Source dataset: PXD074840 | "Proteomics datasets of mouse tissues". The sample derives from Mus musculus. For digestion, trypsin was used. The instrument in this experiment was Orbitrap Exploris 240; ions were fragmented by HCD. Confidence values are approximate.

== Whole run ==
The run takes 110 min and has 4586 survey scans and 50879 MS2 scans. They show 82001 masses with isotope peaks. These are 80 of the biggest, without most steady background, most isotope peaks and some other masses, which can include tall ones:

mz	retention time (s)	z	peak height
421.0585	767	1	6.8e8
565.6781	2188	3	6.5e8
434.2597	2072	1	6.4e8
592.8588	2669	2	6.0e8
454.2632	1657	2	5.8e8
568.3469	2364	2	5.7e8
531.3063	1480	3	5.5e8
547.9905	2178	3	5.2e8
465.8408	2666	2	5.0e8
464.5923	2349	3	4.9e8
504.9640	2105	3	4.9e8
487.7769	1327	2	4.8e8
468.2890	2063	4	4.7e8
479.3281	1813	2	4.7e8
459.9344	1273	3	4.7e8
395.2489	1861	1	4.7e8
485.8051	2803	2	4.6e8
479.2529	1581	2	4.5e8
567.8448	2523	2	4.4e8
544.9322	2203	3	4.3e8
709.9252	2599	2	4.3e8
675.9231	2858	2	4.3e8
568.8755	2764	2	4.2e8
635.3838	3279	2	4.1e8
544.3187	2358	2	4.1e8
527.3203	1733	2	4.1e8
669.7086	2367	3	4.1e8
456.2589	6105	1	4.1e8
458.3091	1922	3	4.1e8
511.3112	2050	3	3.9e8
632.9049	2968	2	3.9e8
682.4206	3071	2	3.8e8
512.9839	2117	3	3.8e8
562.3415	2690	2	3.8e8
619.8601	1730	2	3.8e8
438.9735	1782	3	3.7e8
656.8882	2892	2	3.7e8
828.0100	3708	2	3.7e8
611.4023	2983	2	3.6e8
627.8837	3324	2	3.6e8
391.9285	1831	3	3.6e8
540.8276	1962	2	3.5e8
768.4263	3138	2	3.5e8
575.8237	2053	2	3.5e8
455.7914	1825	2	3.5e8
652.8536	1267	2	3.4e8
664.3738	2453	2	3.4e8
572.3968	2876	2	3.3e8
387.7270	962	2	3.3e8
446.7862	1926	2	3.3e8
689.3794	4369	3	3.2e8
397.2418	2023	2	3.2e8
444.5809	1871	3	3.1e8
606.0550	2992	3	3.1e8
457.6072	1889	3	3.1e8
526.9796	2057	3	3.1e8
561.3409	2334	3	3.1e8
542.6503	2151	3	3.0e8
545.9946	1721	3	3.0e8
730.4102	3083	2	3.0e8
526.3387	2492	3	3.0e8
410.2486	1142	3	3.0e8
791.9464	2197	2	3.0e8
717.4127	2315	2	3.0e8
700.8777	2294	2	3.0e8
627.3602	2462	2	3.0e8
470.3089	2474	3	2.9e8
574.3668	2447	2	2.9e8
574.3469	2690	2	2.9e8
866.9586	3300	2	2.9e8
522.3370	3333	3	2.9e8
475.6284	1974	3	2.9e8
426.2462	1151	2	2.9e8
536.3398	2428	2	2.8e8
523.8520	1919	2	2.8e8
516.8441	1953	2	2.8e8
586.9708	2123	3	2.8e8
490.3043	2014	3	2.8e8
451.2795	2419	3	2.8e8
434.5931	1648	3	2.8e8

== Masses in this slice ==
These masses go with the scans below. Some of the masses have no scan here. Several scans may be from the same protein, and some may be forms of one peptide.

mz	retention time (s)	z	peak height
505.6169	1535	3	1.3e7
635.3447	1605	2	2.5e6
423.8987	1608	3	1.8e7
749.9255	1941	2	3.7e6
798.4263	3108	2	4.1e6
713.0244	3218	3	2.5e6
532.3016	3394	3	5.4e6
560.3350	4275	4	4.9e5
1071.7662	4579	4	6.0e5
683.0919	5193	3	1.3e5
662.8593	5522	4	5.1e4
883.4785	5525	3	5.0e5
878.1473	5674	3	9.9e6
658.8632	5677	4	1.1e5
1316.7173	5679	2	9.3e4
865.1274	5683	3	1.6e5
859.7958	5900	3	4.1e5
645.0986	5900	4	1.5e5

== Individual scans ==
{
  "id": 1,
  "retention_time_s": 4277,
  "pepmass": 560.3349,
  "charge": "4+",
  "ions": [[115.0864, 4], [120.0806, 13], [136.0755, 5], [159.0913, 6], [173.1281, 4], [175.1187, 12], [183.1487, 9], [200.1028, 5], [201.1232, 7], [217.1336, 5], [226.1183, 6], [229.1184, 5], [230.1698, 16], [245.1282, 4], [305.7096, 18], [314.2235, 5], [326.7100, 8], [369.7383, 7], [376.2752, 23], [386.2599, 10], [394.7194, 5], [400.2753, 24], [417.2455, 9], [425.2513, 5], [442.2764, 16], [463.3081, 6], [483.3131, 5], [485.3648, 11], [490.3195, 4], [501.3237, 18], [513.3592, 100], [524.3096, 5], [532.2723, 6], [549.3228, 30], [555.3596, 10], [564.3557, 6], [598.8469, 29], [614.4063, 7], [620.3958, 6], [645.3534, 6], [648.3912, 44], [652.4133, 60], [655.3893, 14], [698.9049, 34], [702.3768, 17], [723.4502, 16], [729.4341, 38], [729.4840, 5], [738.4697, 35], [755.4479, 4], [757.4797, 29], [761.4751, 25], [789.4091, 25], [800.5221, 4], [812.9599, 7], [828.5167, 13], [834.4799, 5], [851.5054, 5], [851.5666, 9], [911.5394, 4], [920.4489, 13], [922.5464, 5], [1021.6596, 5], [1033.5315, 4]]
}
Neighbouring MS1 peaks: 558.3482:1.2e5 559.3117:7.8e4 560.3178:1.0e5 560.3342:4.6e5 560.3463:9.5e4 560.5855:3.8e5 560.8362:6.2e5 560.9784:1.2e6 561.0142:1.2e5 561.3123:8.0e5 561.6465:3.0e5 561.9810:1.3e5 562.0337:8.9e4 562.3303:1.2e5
Assigned peaks: none
Proposed peptide: no peptide assigned
Several fragments fit a peptide of similar m/z: (tmt)-GVYVLMSGLDLER, charge 3, m/z 560.98; its peaks: 175.1187 y1+, 386.2599 b2+, 417.2455 y3+, 532.2723 y4+, 549.3228 b3+, 645.3534 y5+, 648.3912 b4+, 702.3768 y6+, 761.4751 b5+, 789.4091 y7+, 920.4489 y8+, 1033.5315 y9+

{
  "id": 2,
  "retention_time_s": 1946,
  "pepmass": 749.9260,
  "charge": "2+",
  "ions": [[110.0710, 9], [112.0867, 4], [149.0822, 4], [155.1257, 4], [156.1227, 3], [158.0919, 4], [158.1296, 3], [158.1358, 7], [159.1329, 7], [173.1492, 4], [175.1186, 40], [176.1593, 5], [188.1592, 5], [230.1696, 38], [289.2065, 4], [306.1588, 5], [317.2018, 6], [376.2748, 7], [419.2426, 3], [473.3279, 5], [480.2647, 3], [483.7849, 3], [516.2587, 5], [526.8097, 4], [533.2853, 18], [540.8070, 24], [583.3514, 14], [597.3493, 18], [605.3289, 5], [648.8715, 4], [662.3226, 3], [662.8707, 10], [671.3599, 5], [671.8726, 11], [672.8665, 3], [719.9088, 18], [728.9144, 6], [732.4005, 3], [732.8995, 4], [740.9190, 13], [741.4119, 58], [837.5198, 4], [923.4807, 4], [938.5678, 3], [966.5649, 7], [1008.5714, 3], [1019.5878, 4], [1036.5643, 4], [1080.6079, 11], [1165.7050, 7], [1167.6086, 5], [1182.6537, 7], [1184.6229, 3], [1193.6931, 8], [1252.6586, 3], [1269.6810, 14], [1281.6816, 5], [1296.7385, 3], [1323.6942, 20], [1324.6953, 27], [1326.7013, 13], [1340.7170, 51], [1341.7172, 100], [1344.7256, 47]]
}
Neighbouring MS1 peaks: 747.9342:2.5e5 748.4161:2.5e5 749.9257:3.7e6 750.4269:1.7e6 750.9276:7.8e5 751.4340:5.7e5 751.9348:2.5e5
Assigned peaks: 112.0867 imm. R-NH3, 158.0919 y1-NH3+, 175.1186 y1+, 230.1696 cleaved tag, 289.2065 a1+, 306.1588 y2+, 317.2018 b1+, 419.2426 y3+, 480.2647 b2+, 483.7849 b4++, 516.2587 y4-NH3+, 533.2853 y4+, 540.8070 b5++, 597.3493 b6++, 662.3226 y5+, 662.8707 b7++, 740.9190 precursor-H2O++, 741.4119 precursor-NH3++, 837.5198 b3+, 938.5678 a4+, 966.5649 b4+, 1019.5878 y6+, 1080.6079 b5+, 1182.6537 y7+, 1193.6931 b6+
Proposed peptide: (tmt)-SYK(tmt)ENIMR - high, 99%
From: UDP-glucuronosyltransferase 1A7 (Ugt1a7, Q6ZQM8) (or a close relative)

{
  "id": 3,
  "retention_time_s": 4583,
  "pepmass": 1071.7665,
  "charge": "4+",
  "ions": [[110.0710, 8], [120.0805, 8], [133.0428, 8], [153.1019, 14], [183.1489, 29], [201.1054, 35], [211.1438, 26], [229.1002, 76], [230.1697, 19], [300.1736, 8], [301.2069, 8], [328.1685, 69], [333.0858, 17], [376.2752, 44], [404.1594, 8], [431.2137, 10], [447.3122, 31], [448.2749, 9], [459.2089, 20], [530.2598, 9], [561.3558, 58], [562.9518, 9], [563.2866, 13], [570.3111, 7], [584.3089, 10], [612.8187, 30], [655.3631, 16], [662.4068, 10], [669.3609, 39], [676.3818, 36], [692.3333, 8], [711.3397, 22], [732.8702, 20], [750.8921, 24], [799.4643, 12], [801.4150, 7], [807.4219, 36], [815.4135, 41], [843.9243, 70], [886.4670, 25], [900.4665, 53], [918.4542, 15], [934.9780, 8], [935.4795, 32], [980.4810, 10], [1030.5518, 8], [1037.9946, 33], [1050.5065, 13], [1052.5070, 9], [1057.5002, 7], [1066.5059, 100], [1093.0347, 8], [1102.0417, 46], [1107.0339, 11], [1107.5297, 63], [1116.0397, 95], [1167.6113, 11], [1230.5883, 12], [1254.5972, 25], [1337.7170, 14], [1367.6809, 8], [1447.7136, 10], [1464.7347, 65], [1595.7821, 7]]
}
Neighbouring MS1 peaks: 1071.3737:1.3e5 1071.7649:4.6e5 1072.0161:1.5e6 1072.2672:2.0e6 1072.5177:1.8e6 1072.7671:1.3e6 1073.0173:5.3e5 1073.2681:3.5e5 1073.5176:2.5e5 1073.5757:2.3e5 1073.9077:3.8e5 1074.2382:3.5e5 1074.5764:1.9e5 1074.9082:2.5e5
Assigned peaks: 110.0710 imm. H, 120.0805 imm. F, 133.0428 imm. C(cam), 183.1489 int. PL-CO, 201.1054 int. PM-CO, 211.1438 int. PL, 229.1002 int. PM, 230.1697 cleaved tag, 301.2069 b1+, 328.1685 int. VPM, 333.0858 int. C(cam)N(deam)G, 376.2752 y1+, 447.3122 y2+, 448.2749 b2+, 459.2089 int. PMVM, 530.2598 int. PLFGD, 561.3558 b3+, 562.9518 b14+++, 563.2866 b14+++ 13C, 584.3089 b9++, 612.8187 b10++, 662.4068 b4+, 669.3609 b11++, 676.3818 y4+, 692.3333 b17+++, 711.3397 b18+++, 732.8702 y11++, 750.8921 b12++, 799.4643 b5+, 807.4219 y5+, 815.4135 b13++, 843.9243 b14++, 900.4665 b15++, 918.4542 y6-NH3+, 935.4795 y6+, 980.4810 b16++, 1030.5518 b8+, 1037.9946 b17++, 1050.5065 y7+, 1057.5002 b18-H2O++, 1066.5059 b18++, 1107.0339 b19-H2O++, 1107.5297 y8+, 1116.0397 b19++, 1167.6113 b9+, 1254.5972 y9+, 1337.7170 b11+, 1367.6809 y10+, 1447.7136 y11-NH3+, 1464.7347 y11+, 1595.7821 y12+
Proposed peptide: (tmt)-AFITHSGSHGIYEGIC(cam)N(deam)GVPMVMMPLFGDQMDNAK(tmt) - high, 99%
From: UDP-glucuronosyltransferase 1A7 (Ugt1a7, Q6ZQM8) (or a close relative)

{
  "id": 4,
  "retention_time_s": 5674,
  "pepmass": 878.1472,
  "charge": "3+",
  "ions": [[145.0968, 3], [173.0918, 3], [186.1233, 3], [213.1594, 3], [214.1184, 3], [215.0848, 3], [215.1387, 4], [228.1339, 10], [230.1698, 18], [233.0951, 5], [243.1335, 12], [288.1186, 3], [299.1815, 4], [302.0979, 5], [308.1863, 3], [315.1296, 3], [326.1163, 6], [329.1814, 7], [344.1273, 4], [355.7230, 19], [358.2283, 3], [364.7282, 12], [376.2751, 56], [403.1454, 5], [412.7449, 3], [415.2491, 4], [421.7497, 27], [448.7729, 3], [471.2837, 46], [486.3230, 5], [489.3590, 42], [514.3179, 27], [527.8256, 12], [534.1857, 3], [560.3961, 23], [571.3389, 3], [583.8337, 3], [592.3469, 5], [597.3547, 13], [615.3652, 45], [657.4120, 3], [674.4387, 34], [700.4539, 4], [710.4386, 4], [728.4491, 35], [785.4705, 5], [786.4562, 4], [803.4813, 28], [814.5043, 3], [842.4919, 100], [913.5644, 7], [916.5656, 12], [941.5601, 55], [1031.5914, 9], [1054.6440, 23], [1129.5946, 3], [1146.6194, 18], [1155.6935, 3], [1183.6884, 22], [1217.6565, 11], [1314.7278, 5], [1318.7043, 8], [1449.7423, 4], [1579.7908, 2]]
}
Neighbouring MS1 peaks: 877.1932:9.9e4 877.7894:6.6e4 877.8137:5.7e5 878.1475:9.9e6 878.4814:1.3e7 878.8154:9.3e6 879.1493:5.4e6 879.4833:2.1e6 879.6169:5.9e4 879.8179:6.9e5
Assigned peaks: 145.0968 int. TA-CO, 173.0918 int. TA, 186.1233 int. NV-CO, 213.1594 int. VL, 214.1184 int. NV, 215.0848 int. MT-H2O, 215.1387 int. TL, 228.1339 int. LN, 230.1698 cleaved tag, 233.0951 int. MT, 243.1335 int. LE, 288.1186 int. TAD, 302.0979 int. ADD, 315.1296 int. ENA, 329.1814 int. TLN, 358.2283 b2+, 376.2751 y1+, 403.1454 int. TADD, 415.2491 b3+, 486.3230 a4+, 489.3590 y2+, 514.3179 b4+, 560.3961 y3+, 597.3547 b5-H2O+, 615.3652 b5+, 657.4120 y4-NH3+, 674.4387 y4+, 700.4539 a6+, 710.4386 b6-H2O+, 728.4491 b6+, 785.4705 y5-H2O+, 786.4562 y5-NH3+, 803.4813 y5+, 842.4919 b7+, 913.5644 a8+, 916.5656 y6+, 941.5601 b8+, 1031.5914 y7+, 1054.6440 b9+, 1129.5946 y8-NH3+, 1146.6194 y8+, 1155.6935 a10+, 1183.6884 b10+, 1217.6565 y9+, 1314.7278 b11+, 1318.7043 y10+, 1449.7423 y11+
Proposed peptide: (tmt)-GAGVTLNVLEMTADDLENALK(tmt) - high, 99%
From: UDP-glucuronosyltransferase 1A7 (Ugt1a7, Q6ZQM8) (or a close relative)

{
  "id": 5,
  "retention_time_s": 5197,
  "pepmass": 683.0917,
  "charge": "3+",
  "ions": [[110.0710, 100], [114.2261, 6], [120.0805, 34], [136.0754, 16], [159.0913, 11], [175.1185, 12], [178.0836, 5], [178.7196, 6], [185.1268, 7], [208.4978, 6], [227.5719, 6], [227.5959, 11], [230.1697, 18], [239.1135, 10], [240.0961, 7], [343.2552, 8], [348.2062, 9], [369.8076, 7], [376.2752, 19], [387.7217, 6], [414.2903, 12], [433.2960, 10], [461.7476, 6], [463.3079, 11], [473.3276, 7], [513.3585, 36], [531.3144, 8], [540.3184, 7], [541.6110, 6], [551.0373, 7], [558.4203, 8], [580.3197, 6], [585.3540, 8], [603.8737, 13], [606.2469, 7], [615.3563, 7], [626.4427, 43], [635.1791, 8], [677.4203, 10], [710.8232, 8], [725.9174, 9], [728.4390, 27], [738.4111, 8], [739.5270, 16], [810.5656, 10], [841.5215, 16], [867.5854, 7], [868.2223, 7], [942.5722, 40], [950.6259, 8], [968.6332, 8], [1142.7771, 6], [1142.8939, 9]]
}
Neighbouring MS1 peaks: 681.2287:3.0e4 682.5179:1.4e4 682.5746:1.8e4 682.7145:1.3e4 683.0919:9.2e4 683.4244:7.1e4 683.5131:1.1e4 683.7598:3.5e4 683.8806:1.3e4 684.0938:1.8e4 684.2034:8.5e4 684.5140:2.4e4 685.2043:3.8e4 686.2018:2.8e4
Assigned peaks: 110.0710 imm. H, 175.1185 y1+, 185.1268 int. LA, 230.1697 cleaved tag, 239.1135 int. TH, 343.2552 b1+, 414.2903 b2+, 513.3585 b3+, 531.3144 y9-H2O++, 540.3184 y9++, 603.8737 b10++, 615.3563 y5+, 626.4427 b4+, 677.4203 precursor-NH3+++, 728.4390 y6+, 739.5270 b5+, 810.5656 b6+, 841.5215 y7+, 867.5854 b7+, 942.5722 y8+, 950.6259 b8-H2O+, 968.6332 b8+
Proposed peptide: (tmt)-LAVLLAGTHTLLQQALR - high, 99%
From: COMM domain-containing protein 5 (Commd5, Q8R395)

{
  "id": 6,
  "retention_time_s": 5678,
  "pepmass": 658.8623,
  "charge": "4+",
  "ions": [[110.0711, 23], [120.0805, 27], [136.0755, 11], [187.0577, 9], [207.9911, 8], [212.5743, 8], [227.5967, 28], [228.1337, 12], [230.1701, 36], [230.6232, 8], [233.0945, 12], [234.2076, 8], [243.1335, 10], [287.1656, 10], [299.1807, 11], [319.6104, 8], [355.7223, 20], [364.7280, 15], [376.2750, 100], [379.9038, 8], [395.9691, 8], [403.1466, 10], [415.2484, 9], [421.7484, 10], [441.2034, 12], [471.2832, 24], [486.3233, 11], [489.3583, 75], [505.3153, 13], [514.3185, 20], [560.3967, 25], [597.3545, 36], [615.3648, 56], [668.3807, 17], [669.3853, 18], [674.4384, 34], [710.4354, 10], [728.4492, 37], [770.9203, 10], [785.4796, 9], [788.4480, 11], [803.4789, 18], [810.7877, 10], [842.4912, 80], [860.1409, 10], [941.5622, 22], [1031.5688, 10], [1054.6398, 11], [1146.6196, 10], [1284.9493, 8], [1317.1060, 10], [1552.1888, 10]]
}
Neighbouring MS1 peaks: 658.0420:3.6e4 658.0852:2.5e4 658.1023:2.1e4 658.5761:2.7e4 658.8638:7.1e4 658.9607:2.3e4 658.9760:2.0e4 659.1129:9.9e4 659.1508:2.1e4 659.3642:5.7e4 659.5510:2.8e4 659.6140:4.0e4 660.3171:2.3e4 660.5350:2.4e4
The same neutral mass as scan 4, at another charge and at about the same time. Shared peaks include that scan's b8+, b9+, y1+, y2+, y3+, y4+, y5+ and y8+.
Assigned peaks: 228.1337 int. LN, 230.1701 cleaved tag, 233.0945 int. MT, 243.1335 int. LE, 376.2750 y1+, 403.1466 int. TADD, 415.2484 b3+, 486.3233 a4+, 489.3583 y2+, 514.3185 b4+, 560.3967 y3+, 597.3545 b5-H2O+, 615.3648 b5+, 674.4384 y4+, 710.4354 b6-H2O+, 728.4492 b6+, 803.4789 y5+, 842.4912 b7+, 941.5622 b8+, 1054.6398 b9+, 1146.6196 y8+
Proposed peptide: (tmt)-GAGVTLNVLEMTADDLENALK(tmt) - high, 99%
From: UDP-glucuronosyltransferase 1A7 (Ugt1a7, Q6ZQM8) (or a close relative)

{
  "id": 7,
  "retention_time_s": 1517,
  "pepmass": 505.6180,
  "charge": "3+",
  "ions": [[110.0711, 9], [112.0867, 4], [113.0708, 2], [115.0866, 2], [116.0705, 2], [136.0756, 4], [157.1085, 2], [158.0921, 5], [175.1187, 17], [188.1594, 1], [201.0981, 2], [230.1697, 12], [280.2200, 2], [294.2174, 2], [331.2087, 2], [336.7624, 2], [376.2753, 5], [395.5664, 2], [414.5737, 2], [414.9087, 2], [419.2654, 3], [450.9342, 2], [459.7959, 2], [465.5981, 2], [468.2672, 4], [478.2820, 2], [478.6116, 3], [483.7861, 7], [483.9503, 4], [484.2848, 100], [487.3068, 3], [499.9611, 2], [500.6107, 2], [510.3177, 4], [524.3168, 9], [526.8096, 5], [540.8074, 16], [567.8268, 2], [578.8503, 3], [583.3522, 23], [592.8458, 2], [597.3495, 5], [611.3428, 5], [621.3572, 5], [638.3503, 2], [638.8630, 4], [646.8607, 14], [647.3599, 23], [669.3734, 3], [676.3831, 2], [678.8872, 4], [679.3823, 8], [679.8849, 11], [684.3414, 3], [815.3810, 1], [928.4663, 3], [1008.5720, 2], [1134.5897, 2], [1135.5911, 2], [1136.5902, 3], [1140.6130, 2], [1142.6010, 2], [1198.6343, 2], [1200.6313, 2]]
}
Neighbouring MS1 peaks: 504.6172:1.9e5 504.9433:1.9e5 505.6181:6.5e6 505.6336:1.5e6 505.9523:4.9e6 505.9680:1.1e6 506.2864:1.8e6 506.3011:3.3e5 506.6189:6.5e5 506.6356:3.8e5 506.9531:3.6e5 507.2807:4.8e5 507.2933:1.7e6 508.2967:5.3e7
Compared with scan 2, the neutral mass is about 15.99 Da heavier. Shared peaks include that scan's b4++, b5++, b6++ and y1+. Shifted by that mass: scan 2's y7+ to 1198.6343.
Assigned peaks: 112.0867 imm. R-NH3, 136.0756 imm. Y, 157.1085 y1-H2O+, 158.0921 y1-NH3+, 175.1187 y1+, 230.1697 cleaved tag, 419.2654 b3++, 483.7861 b4++, 484.2848 precursor-CH4SO+++, 540.8074 b5++, 597.3495 b6++, 1198.6343 y7+
Proposed peptide: (tmt)-SYK(tmt)ENIM(ox)R - high, 99%
From: UDP-glucuronosyltransferase 1A7 (Ugt1a7, Q6ZQM8) (or a close relative)

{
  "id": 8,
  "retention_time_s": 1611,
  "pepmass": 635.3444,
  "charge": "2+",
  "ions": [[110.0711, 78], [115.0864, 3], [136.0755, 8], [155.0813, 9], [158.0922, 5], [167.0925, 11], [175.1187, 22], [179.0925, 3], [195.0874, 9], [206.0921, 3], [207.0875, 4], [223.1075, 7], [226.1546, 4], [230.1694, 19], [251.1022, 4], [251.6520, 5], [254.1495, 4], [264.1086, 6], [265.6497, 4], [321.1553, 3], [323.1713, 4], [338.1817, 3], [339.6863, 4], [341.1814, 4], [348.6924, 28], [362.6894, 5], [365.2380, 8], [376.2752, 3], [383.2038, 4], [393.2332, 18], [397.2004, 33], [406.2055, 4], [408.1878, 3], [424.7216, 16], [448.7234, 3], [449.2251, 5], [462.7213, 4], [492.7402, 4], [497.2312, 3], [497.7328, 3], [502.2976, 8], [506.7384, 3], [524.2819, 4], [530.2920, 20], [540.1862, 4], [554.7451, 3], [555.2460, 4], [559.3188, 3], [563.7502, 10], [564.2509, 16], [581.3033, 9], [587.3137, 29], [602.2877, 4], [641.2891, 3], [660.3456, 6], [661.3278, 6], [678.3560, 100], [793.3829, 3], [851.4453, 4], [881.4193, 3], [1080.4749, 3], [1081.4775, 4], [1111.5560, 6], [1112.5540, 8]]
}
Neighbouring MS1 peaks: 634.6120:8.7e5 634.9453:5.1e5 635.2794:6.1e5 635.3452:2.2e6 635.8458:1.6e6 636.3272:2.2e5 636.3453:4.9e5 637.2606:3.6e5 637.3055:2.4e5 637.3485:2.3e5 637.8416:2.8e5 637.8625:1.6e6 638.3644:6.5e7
Assigned peaks: 136.0755 imm. Y, 158.0922 y1-NH3+, 175.1187 y1+, 223.1075 a2+, 230.1694 cleaved tag, 251.1022 b2+, 851.4453 b5+
Proposed peptide: SYK(tmt)ENIMR - low, 40%
From: UDP-glucuronosyltransferase 1A7 (Ugt1a7, Q6ZQM8) (or a close relative), if the peptide is right

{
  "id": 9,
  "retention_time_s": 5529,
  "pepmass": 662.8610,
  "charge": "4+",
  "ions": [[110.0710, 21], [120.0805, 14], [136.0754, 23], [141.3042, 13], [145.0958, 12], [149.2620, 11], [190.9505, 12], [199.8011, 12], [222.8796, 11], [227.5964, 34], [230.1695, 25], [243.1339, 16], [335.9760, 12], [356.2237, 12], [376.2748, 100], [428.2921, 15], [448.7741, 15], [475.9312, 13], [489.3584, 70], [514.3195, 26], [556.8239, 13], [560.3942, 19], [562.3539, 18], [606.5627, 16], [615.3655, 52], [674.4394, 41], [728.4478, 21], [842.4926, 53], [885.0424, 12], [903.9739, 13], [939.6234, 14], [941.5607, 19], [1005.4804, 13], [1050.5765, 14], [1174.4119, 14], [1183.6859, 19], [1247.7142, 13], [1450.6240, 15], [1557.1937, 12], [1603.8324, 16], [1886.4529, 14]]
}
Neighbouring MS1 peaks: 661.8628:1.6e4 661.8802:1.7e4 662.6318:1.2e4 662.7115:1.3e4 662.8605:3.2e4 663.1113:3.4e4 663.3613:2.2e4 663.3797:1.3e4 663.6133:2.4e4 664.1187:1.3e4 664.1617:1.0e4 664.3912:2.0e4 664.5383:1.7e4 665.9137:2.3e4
Compared with scan 6, the neutral mass is about 15.99 Da heavier. The peaks in common include that scan's b5+, b6+, b7+, b8+, y1+, y2+, y3+ and y4+.
Assigned peaks: 230.1695 cleaved tag, 243.1339 int. LE, 376.2748 y1+, 489.3584 y2+, 514.3195 b4+, 560.3942 y3+, 615.3655 b5+, 674.4394 y4+, 728.4478 b6+, 842.4926 b7+, 903.9739 y14++, 941.5607 b8+, 1183.6859 b10+
Proposed peptide: (tmt)-GAGVTLNVLEM(ox)TADDLENALK(tmt) - high, 99%
From: UDP-glucuronosyltransferase 1A7 (Ugt1a7, Q6ZQM8) (or a close relative)

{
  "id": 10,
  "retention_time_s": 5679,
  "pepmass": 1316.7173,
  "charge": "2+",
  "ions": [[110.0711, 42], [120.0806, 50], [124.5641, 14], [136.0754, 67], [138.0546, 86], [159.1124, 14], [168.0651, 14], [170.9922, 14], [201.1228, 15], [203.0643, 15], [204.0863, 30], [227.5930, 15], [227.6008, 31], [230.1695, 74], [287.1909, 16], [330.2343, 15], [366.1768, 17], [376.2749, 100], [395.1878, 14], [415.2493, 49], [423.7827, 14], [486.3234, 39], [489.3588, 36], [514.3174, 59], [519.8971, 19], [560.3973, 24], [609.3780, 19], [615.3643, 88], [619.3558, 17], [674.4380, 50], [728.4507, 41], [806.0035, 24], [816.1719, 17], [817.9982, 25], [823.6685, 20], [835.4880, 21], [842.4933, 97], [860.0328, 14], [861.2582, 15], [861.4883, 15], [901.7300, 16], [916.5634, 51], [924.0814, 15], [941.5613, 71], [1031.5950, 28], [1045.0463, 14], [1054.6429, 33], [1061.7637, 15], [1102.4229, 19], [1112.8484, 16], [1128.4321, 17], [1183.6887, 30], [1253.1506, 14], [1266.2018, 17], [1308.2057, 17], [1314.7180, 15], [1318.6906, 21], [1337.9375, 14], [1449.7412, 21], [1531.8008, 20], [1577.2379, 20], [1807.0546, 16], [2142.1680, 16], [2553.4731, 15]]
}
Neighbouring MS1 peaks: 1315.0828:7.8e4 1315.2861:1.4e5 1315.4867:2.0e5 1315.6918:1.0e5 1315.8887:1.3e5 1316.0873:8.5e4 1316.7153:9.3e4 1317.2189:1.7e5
Same neutral mass as scan 6, in a different charge state and at about the same time. The peaks in common include that scan's b6+, b7+, b8+, b9+, y1+, y2+, y3+ and y4+.
Assigned peaks: 201.1228 int. VT, 230.1695 cleaved tag, 287.1909 b1+, 330.2343 a2+, 376.2749 y1+, 415.2493 b3+, 486.3234 a4+, 489.3588 y2+, 514.3174 b4+, 560.3973 y3+, 615.3643 b5+, 674.4380 y4+, 728.4507 b6+, 842.4933 b7+, 916.5634 y6+, 941.5613 b8+, 1031.5950 y7+, 1054.6429 b9+, 1183.6887 b10+, 1308.2057 precursor-NH3++, 1314.7180 b11+, 1318.6906 y10+, 1449.7412 y11+
Proposed peptide: (tmt)-GAGVTLNVLEMTADDLENALK(tmt) - high, 99%
From: UDP-glucuronosyltransferase 1A7 (Ugt1a7, Q6ZQM8) (or a close relative)

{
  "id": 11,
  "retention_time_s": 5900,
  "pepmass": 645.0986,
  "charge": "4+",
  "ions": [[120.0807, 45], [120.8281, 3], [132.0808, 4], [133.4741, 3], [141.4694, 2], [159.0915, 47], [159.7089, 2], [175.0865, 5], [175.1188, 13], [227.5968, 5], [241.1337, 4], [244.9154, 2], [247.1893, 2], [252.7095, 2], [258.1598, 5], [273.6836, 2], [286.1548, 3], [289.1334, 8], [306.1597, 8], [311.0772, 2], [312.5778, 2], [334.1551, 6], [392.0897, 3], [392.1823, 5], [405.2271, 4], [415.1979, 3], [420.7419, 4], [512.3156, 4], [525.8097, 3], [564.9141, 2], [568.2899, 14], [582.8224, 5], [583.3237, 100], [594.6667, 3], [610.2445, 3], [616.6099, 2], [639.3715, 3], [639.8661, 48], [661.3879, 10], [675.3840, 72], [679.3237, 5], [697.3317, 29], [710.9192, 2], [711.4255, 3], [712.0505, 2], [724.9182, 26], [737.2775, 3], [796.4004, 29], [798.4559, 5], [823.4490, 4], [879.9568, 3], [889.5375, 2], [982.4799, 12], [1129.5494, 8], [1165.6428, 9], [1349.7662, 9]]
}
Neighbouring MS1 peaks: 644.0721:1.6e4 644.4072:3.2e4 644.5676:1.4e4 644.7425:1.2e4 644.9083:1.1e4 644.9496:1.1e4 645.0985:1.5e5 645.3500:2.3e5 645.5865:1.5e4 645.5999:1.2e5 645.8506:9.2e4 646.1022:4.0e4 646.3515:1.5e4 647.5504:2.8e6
Assigned peaks: 120.0807 imm. F, 159.0915 imm. W, 175.1188 y1+, 258.1598 int. WV-CO, 286.1548 int. WV, 289.1334 y2-NH3+, 306.1597 y2+, 334.1551 int. FW, 392.1823 int. VEY, 405.2271 y3+, 415.1979 int. WVE, 420.7419 b5++, 525.8097 b7++, 568.2899 y4+, 583.3237 b8++, 639.8661 b9++, 675.3840 b10++, 679.3237 y5-H2O+, 697.3317 y5+, 724.9182 b11++, 796.4004 y6+, 798.4559 b12++, 823.4490 b5-NH3+, 982.4799 y7+, 1129.5494 y8+, 1165.6428 b8+, 1349.7662 b10+
Proposed peptide: (tmt)-DRPIEPLDLAVFWVEYVMR - high, 99%
From: UDP-glucuronosyltransferase 1A7 (Ugt1a7, Q6ZQM8) (or a close relative)

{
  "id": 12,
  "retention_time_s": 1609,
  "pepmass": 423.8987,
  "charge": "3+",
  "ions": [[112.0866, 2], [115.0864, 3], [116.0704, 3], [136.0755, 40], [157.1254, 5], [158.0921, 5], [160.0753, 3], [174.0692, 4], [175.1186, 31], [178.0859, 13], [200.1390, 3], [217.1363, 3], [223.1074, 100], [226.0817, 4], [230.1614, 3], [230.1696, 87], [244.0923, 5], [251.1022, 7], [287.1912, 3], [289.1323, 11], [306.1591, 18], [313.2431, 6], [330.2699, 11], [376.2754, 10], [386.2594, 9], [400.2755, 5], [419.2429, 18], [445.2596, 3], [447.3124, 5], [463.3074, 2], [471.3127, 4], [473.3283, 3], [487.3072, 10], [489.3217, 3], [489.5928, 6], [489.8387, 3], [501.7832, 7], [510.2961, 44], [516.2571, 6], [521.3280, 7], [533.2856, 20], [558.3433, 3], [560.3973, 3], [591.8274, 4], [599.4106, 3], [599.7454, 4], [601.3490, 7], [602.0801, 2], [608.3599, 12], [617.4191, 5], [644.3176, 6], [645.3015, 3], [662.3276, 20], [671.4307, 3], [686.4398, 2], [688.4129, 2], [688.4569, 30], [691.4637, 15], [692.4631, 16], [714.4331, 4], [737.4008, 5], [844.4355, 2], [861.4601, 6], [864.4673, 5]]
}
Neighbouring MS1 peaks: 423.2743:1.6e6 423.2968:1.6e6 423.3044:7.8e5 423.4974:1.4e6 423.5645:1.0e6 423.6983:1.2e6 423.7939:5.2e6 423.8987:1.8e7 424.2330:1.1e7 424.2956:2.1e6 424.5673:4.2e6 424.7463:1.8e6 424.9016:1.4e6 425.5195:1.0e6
Compared with scan 2, the neutral mass is about 229.16 Da lighter. Recurring here: that scan's y1+, y2+, y3+, y4+ and y5+. Shifted by that mass: that scan's b2+ to 251.1022, b3+ to 608.3599, b4+ to 737.4008.
Assigned peaks: 112.0866 imm. R-NH3, 136.0755 imm. Y, 158.0921 y1-NH3+, 175.1186 y1+, 223.1074 a2+, 226.0817 int. EN-H2O, 230.1696 cleaved tag, 244.0923 int. EN, 251.1022 b2+, 289.1323 y2-NH3+, 306.1591 y2+, 419.2429 y3+, 487.3072 int. K(tmt)E, 501.7832 y6-NH3++, 510.2961 y6++, 516.2571 y4-NH3+, 521.3280 int. YK(tmt), 533.2856 y4+, 591.8274 y7++, 601.3490 int. K(tmt)EN, 608.3599 b3+, 644.3176 y5-H2O+, 645.3015 y5-NH3+, 662.3276 y5+, 714.4331 int. K(tmt)ENI, 737.4008 b4+
Proposed peptide: SYK(tmt)ENIMR - high, 99%
From: UDP-glucuronosyltransferase 1A7 (Ugt1a7, Q6ZQM8) (or a close relative)

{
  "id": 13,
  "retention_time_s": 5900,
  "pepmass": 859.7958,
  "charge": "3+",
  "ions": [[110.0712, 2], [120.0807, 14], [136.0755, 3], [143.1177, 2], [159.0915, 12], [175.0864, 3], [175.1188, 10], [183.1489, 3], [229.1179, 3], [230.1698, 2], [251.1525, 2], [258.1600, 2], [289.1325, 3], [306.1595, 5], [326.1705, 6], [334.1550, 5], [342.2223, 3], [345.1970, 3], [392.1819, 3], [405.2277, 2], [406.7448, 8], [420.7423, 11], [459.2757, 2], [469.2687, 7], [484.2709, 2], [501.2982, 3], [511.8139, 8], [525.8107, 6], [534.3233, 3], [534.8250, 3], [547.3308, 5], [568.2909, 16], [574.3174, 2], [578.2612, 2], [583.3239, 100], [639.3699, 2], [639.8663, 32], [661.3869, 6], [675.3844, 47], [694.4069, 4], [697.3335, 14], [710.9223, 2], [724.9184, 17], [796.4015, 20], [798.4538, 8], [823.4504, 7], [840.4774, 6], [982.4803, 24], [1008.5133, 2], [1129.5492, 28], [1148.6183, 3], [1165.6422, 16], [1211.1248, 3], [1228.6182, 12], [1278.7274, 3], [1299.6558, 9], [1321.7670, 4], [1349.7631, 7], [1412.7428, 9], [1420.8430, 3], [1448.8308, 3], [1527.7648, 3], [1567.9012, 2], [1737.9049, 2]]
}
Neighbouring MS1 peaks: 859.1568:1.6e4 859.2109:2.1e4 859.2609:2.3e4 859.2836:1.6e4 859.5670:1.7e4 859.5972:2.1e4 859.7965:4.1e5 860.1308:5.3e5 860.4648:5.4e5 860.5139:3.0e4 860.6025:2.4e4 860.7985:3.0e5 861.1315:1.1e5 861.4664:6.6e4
Same neutral mass as scan 11, at another charge and at about the same time. Recurring here: that scan's y1+, y2+, y3+, y4+, y5+, y6+, y7+ and y8+.
Assigned peaks: 120.0807 imm. F, 136.0755 imm. Y, 159.0915 imm. W, 175.1188 y1+, 229.1179 int. LD, 230.1698 cleaved tag, 251.1525 b2++, 289.1325 y2-NH3+, 306.1595 y2+, 326.1705 int. PLD, 334.1550 int. FW, 345.1970 b1+, 392.1819 int. VEY, 405.2277 y3+, 420.7423 b5++, 469.2687 b6++, 484.2709 b2-NH3+, 501.2982 b2+, 525.8107 b7++, 568.2909 y4+, 574.3174 b8-H2O++, 578.2612 int. WVEY, 583.3239 b8++, 639.8663 b9++, 675.3844 b10++, 694.4069 b4-NH3+, 697.3335 y5+, 724.9184 b11++, 796.4015 y6+, 798.4538 b12++, 823.4504 b5-NH3+, 840.4774 b5+, 982.4803 y7+, 1129.5492 y8+, 1148.6183 b8-NH3+, 1165.6422 b8+, 1228.6182 y9+, 1278.7274 b9+, 1299.6558 y10+, 1321.7670 a10+, 1349.7631 b10+, 1412.7428 y11+, 1420.8430 a11+, 1448.8308 b11+, 1527.7648 y12+, 1737.9049 y14+
Proposed peptide: (tmt)-DRPIEPLDLAVFWVEYVMR - high, 99%
From: UDP-glucuronosyltransferase 1A7 (Ugt1a7, Q6ZQM8) (or a close relative)

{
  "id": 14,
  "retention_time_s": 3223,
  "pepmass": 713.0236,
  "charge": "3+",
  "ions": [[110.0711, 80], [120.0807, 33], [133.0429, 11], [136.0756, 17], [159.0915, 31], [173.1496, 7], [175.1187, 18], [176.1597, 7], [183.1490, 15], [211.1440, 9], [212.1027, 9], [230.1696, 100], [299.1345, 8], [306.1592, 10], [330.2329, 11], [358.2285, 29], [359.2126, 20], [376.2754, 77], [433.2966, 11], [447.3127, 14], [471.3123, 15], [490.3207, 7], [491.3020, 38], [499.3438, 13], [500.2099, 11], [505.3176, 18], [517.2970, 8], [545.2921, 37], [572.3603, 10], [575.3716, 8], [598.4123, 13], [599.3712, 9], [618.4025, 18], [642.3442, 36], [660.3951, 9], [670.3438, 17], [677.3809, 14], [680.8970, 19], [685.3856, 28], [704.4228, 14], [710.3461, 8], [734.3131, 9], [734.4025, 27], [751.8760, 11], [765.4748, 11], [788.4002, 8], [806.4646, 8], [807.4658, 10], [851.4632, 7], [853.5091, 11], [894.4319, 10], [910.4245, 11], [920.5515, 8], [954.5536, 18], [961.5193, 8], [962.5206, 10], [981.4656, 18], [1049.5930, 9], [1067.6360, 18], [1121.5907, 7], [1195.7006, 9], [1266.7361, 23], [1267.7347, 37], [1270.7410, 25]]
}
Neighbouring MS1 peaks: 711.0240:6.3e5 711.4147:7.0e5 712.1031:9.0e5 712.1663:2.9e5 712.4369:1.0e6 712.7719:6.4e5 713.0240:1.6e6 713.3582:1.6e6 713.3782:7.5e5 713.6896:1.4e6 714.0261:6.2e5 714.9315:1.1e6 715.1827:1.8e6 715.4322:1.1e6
Assigned peaks: 120.0807 imm. F, 133.0429 imm. C(cam), 159.0915 imm. W, 230.1696 cleaved tag, 299.1345 int. SPN, 376.2754 y1+, 491.3020 y2+, 500.2099 int. PNSSN, 677.3809 y3+, 734.3131 b7+, 734.4025 y4+, 894.4319 y5+, 981.4656 y6+
Proposed peptide: FSPNSSNPIIVSC(cam)GWDK(tmt) - fairly high, 90%
From: Small ribosomal subunit protein RACK1 (Rack1, P68040)

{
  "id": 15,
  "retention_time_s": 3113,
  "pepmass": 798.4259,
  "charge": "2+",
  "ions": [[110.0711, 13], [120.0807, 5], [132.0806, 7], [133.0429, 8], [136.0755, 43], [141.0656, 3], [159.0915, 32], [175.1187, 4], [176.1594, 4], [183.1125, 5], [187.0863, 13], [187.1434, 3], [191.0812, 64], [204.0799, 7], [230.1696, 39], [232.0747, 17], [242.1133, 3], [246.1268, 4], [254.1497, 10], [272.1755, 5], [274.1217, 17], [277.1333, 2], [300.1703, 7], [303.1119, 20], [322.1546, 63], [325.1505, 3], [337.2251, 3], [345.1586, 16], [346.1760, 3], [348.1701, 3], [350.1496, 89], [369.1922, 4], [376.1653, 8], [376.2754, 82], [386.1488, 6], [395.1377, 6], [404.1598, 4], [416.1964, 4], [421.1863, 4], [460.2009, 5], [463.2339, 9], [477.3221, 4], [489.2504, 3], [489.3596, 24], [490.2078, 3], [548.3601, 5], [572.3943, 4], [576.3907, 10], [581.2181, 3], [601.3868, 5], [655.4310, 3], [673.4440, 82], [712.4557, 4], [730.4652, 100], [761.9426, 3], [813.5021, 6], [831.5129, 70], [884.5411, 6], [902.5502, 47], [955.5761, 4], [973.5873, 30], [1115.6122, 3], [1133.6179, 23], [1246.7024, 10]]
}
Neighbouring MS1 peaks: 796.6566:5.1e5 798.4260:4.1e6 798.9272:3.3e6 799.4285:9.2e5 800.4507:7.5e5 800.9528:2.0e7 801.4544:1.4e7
Assigned peaks: 133.0429 imm. C(cam), 136.0755 imm. Y, 159.0915 imm. W, 204.0799 int. C(cam)A-CO, 230.1696 cleaved tag, 232.0747 int. C(cam)A, 242.1133 int. GPS, 246.1268 int. LC(cam)-CO, 272.1755 int. WL-CO, 274.1217 int. LC(cam), 300.1703 int. WL, 303.1119 int. C(cam)AA, 322.1546 a2+, 345.1586 int. LC(cam)A, 350.1496 b2+, 376.2754 y1+, 404.1598 int. C(cam)AAT, 416.1964 int. LC(cam)AA, 460.2009 int. WLC(cam), 463.2339 b3+, 489.3596 y2+, 576.3907 y3+, 655.4310 y4-H2O+, 673.4440 y4+, 712.4557 y5-H2O+, 730.4652 y5+, 813.5021 y6-H2O+, 831.5129 y6+, 884.5411 y7-H2O+, 902.5502 y7+, 955.5761 y8-H2O+, 973.5873 y8+, 1115.6122 y9-H2O+, 1133.6179 y9+, 1246.7024 y10+
Proposed peptide: YWLC(cam)AATGPSIK(tmt) - high, 99%
From: Small ribosomal subunit protein RACK1 (Rack1, P68040)

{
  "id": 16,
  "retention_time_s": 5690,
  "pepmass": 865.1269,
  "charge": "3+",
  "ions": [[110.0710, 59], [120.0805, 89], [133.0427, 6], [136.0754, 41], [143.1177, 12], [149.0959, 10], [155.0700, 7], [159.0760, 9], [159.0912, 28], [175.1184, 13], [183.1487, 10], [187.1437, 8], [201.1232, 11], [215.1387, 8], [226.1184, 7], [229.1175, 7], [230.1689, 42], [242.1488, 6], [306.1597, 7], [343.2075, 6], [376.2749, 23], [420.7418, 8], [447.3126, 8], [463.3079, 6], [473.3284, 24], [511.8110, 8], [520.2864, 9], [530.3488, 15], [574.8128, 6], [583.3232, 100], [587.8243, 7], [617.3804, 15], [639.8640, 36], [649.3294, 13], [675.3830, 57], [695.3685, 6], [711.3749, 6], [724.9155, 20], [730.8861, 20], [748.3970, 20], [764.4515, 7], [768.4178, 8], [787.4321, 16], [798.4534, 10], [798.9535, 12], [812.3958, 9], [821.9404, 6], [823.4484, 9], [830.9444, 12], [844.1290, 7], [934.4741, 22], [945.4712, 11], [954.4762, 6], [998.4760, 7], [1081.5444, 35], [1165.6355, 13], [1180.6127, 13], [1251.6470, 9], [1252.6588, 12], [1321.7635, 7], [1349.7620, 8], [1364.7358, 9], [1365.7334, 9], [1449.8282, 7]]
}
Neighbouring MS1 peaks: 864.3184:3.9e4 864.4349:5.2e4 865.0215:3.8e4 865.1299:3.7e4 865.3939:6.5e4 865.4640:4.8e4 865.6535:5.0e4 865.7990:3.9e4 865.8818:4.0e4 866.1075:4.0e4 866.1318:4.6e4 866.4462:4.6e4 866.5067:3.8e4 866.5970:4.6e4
Compared with scan 13, the neutral mass is about 15.99 Da heavier. Shared peaks include scan 13's b8+, b8++, b9++, b10+, b10++, b11++, b12++ and y1+. Moved by the same mass: scan 13's y6+ to 812.3958, y7+ to 998.4760.
Assigned peaks: 120.0805 imm. F, 136.0754 imm. Y, 159.0912 imm. W, 175.1184 y1+, 201.1232 int. LD-CO, 229.1175 int. LD, 230.1689 cleaved tag, 242.1488 b2-H2O++, 420.7418 b5++, 520.2864 y4-CH4SO+, 574.8128 b8-NH3++, 583.3232 b8++, 639.8640 b9++, 649.3294 y5-CH4SO+, 675.3830 b10++, 724.9155 b11++, 748.3970 y6-CH4SO+, 798.4534 b12++, 798.9535 b12++ 13C, 812.3958 y6+, 823.4484 b5-NH3+, 934.4741 y7-CH4SO+, 998.4760 y7+, 1081.5444 y8-CH4SO+, 1165.6355 b8+, 1180.6127 y9-CH4SO+, 1251.6470 y10-CH4SO+, 1252.6588 y10-CH4SO+ 13C, 1321.7635 a10+, 1349.7620 b10+, 1364.7358 y11-CH4SO+, 1365.7334 y11-CH4SO+ 13C
Proposed peptide: (tmt)-DRPIEPLDLAVFWVEYVM(ox)R - fairly high, 90%
From: UDP-glucuronosyltransferase 1A7 (Ugt1a7, Q6ZQM8) (or a close relative)

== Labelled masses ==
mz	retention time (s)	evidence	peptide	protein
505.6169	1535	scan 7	(tmt)-SYK(tmt)ENIM(ox)R	Ugt1a7 (or a close relative)
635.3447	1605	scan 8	SYK(tmt)ENIMR (only a guess)	Ugt1a7 (or a close relative), if the peptide is right
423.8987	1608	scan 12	SYK(tmt)ENIMR	Ugt1a7 (or a close relative)
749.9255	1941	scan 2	(tmt)-SYK(tmt)ENIMR	Ugt1a7 (or a close relative)
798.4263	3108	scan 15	YWLC(cam)AATGPSIK(tmt)	Rack1
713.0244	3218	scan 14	FSPNSSNPIIVSC(cam)GWDK(tmt)	Rack1
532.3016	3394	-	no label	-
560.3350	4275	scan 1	no label	-
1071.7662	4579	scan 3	(tmt)-AFITHSGSHGIYEGIC(cam)N(deam)GVPMVMMPLFGDQMDNAK(tmt)	Ugt1a7 (or a close relative)
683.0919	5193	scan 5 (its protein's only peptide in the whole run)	(tmt)-LAVLLAGTHTLLQQALR	Commd5 (rests on one peptide)
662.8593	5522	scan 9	(tmt)-GAGVTLNVLEM(ox)TADDLENALK(tmt)	Ugt1a7 (or a close relative)
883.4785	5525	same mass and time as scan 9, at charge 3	(tmt)-GAGVTLNVLEM(ox)TADDLENALK(tmt)	Ugt1a7 (or a close relative)
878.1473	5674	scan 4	(tmt)-GAGVTLNVLEMTADDLENALK(tmt)	Ugt1a7 (or a close relative)
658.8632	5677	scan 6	(tmt)-GAGVTLNVLEMTADDLENALK(tmt)	Ugt1a7 (or a close relative)
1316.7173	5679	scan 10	(tmt)-GAGVTLNVLEMTADDLENALK(tmt)	Ugt1a7 (or a close relative)
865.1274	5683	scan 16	(tmt)-DRPIEPLDLAVFWVEYVM(ox)R	Ugt1a7 (or a close relative)
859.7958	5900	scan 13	(tmt)-DRPIEPLDLAVFWVEYVMR	Ugt1a7 (or a close relative)
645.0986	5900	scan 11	(tmt)-DRPIEPLDLAVFWVEYVMR	Ugt1a7 (or a close relative)

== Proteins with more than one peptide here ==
- Scans 2, 3, 4, 6, 7, 9, 10, 11, 12, 13 and 16: 4 peptides of UDP-glucuronosyltransferase 1A7 (Ugt1a7, Q6ZQM8). These scans cover residues 366-400, 406-426, 433-440 and 447-465 of its 531 residues. Each could also come from a close relative. Scan 8 may belong here too.
- Scans 14 and 15: 2 peptides of Small ribosomal subunit protein RACK1 (Rack1, P68040). These scans cover residues 156-172 and 246-257 of its 317 residues.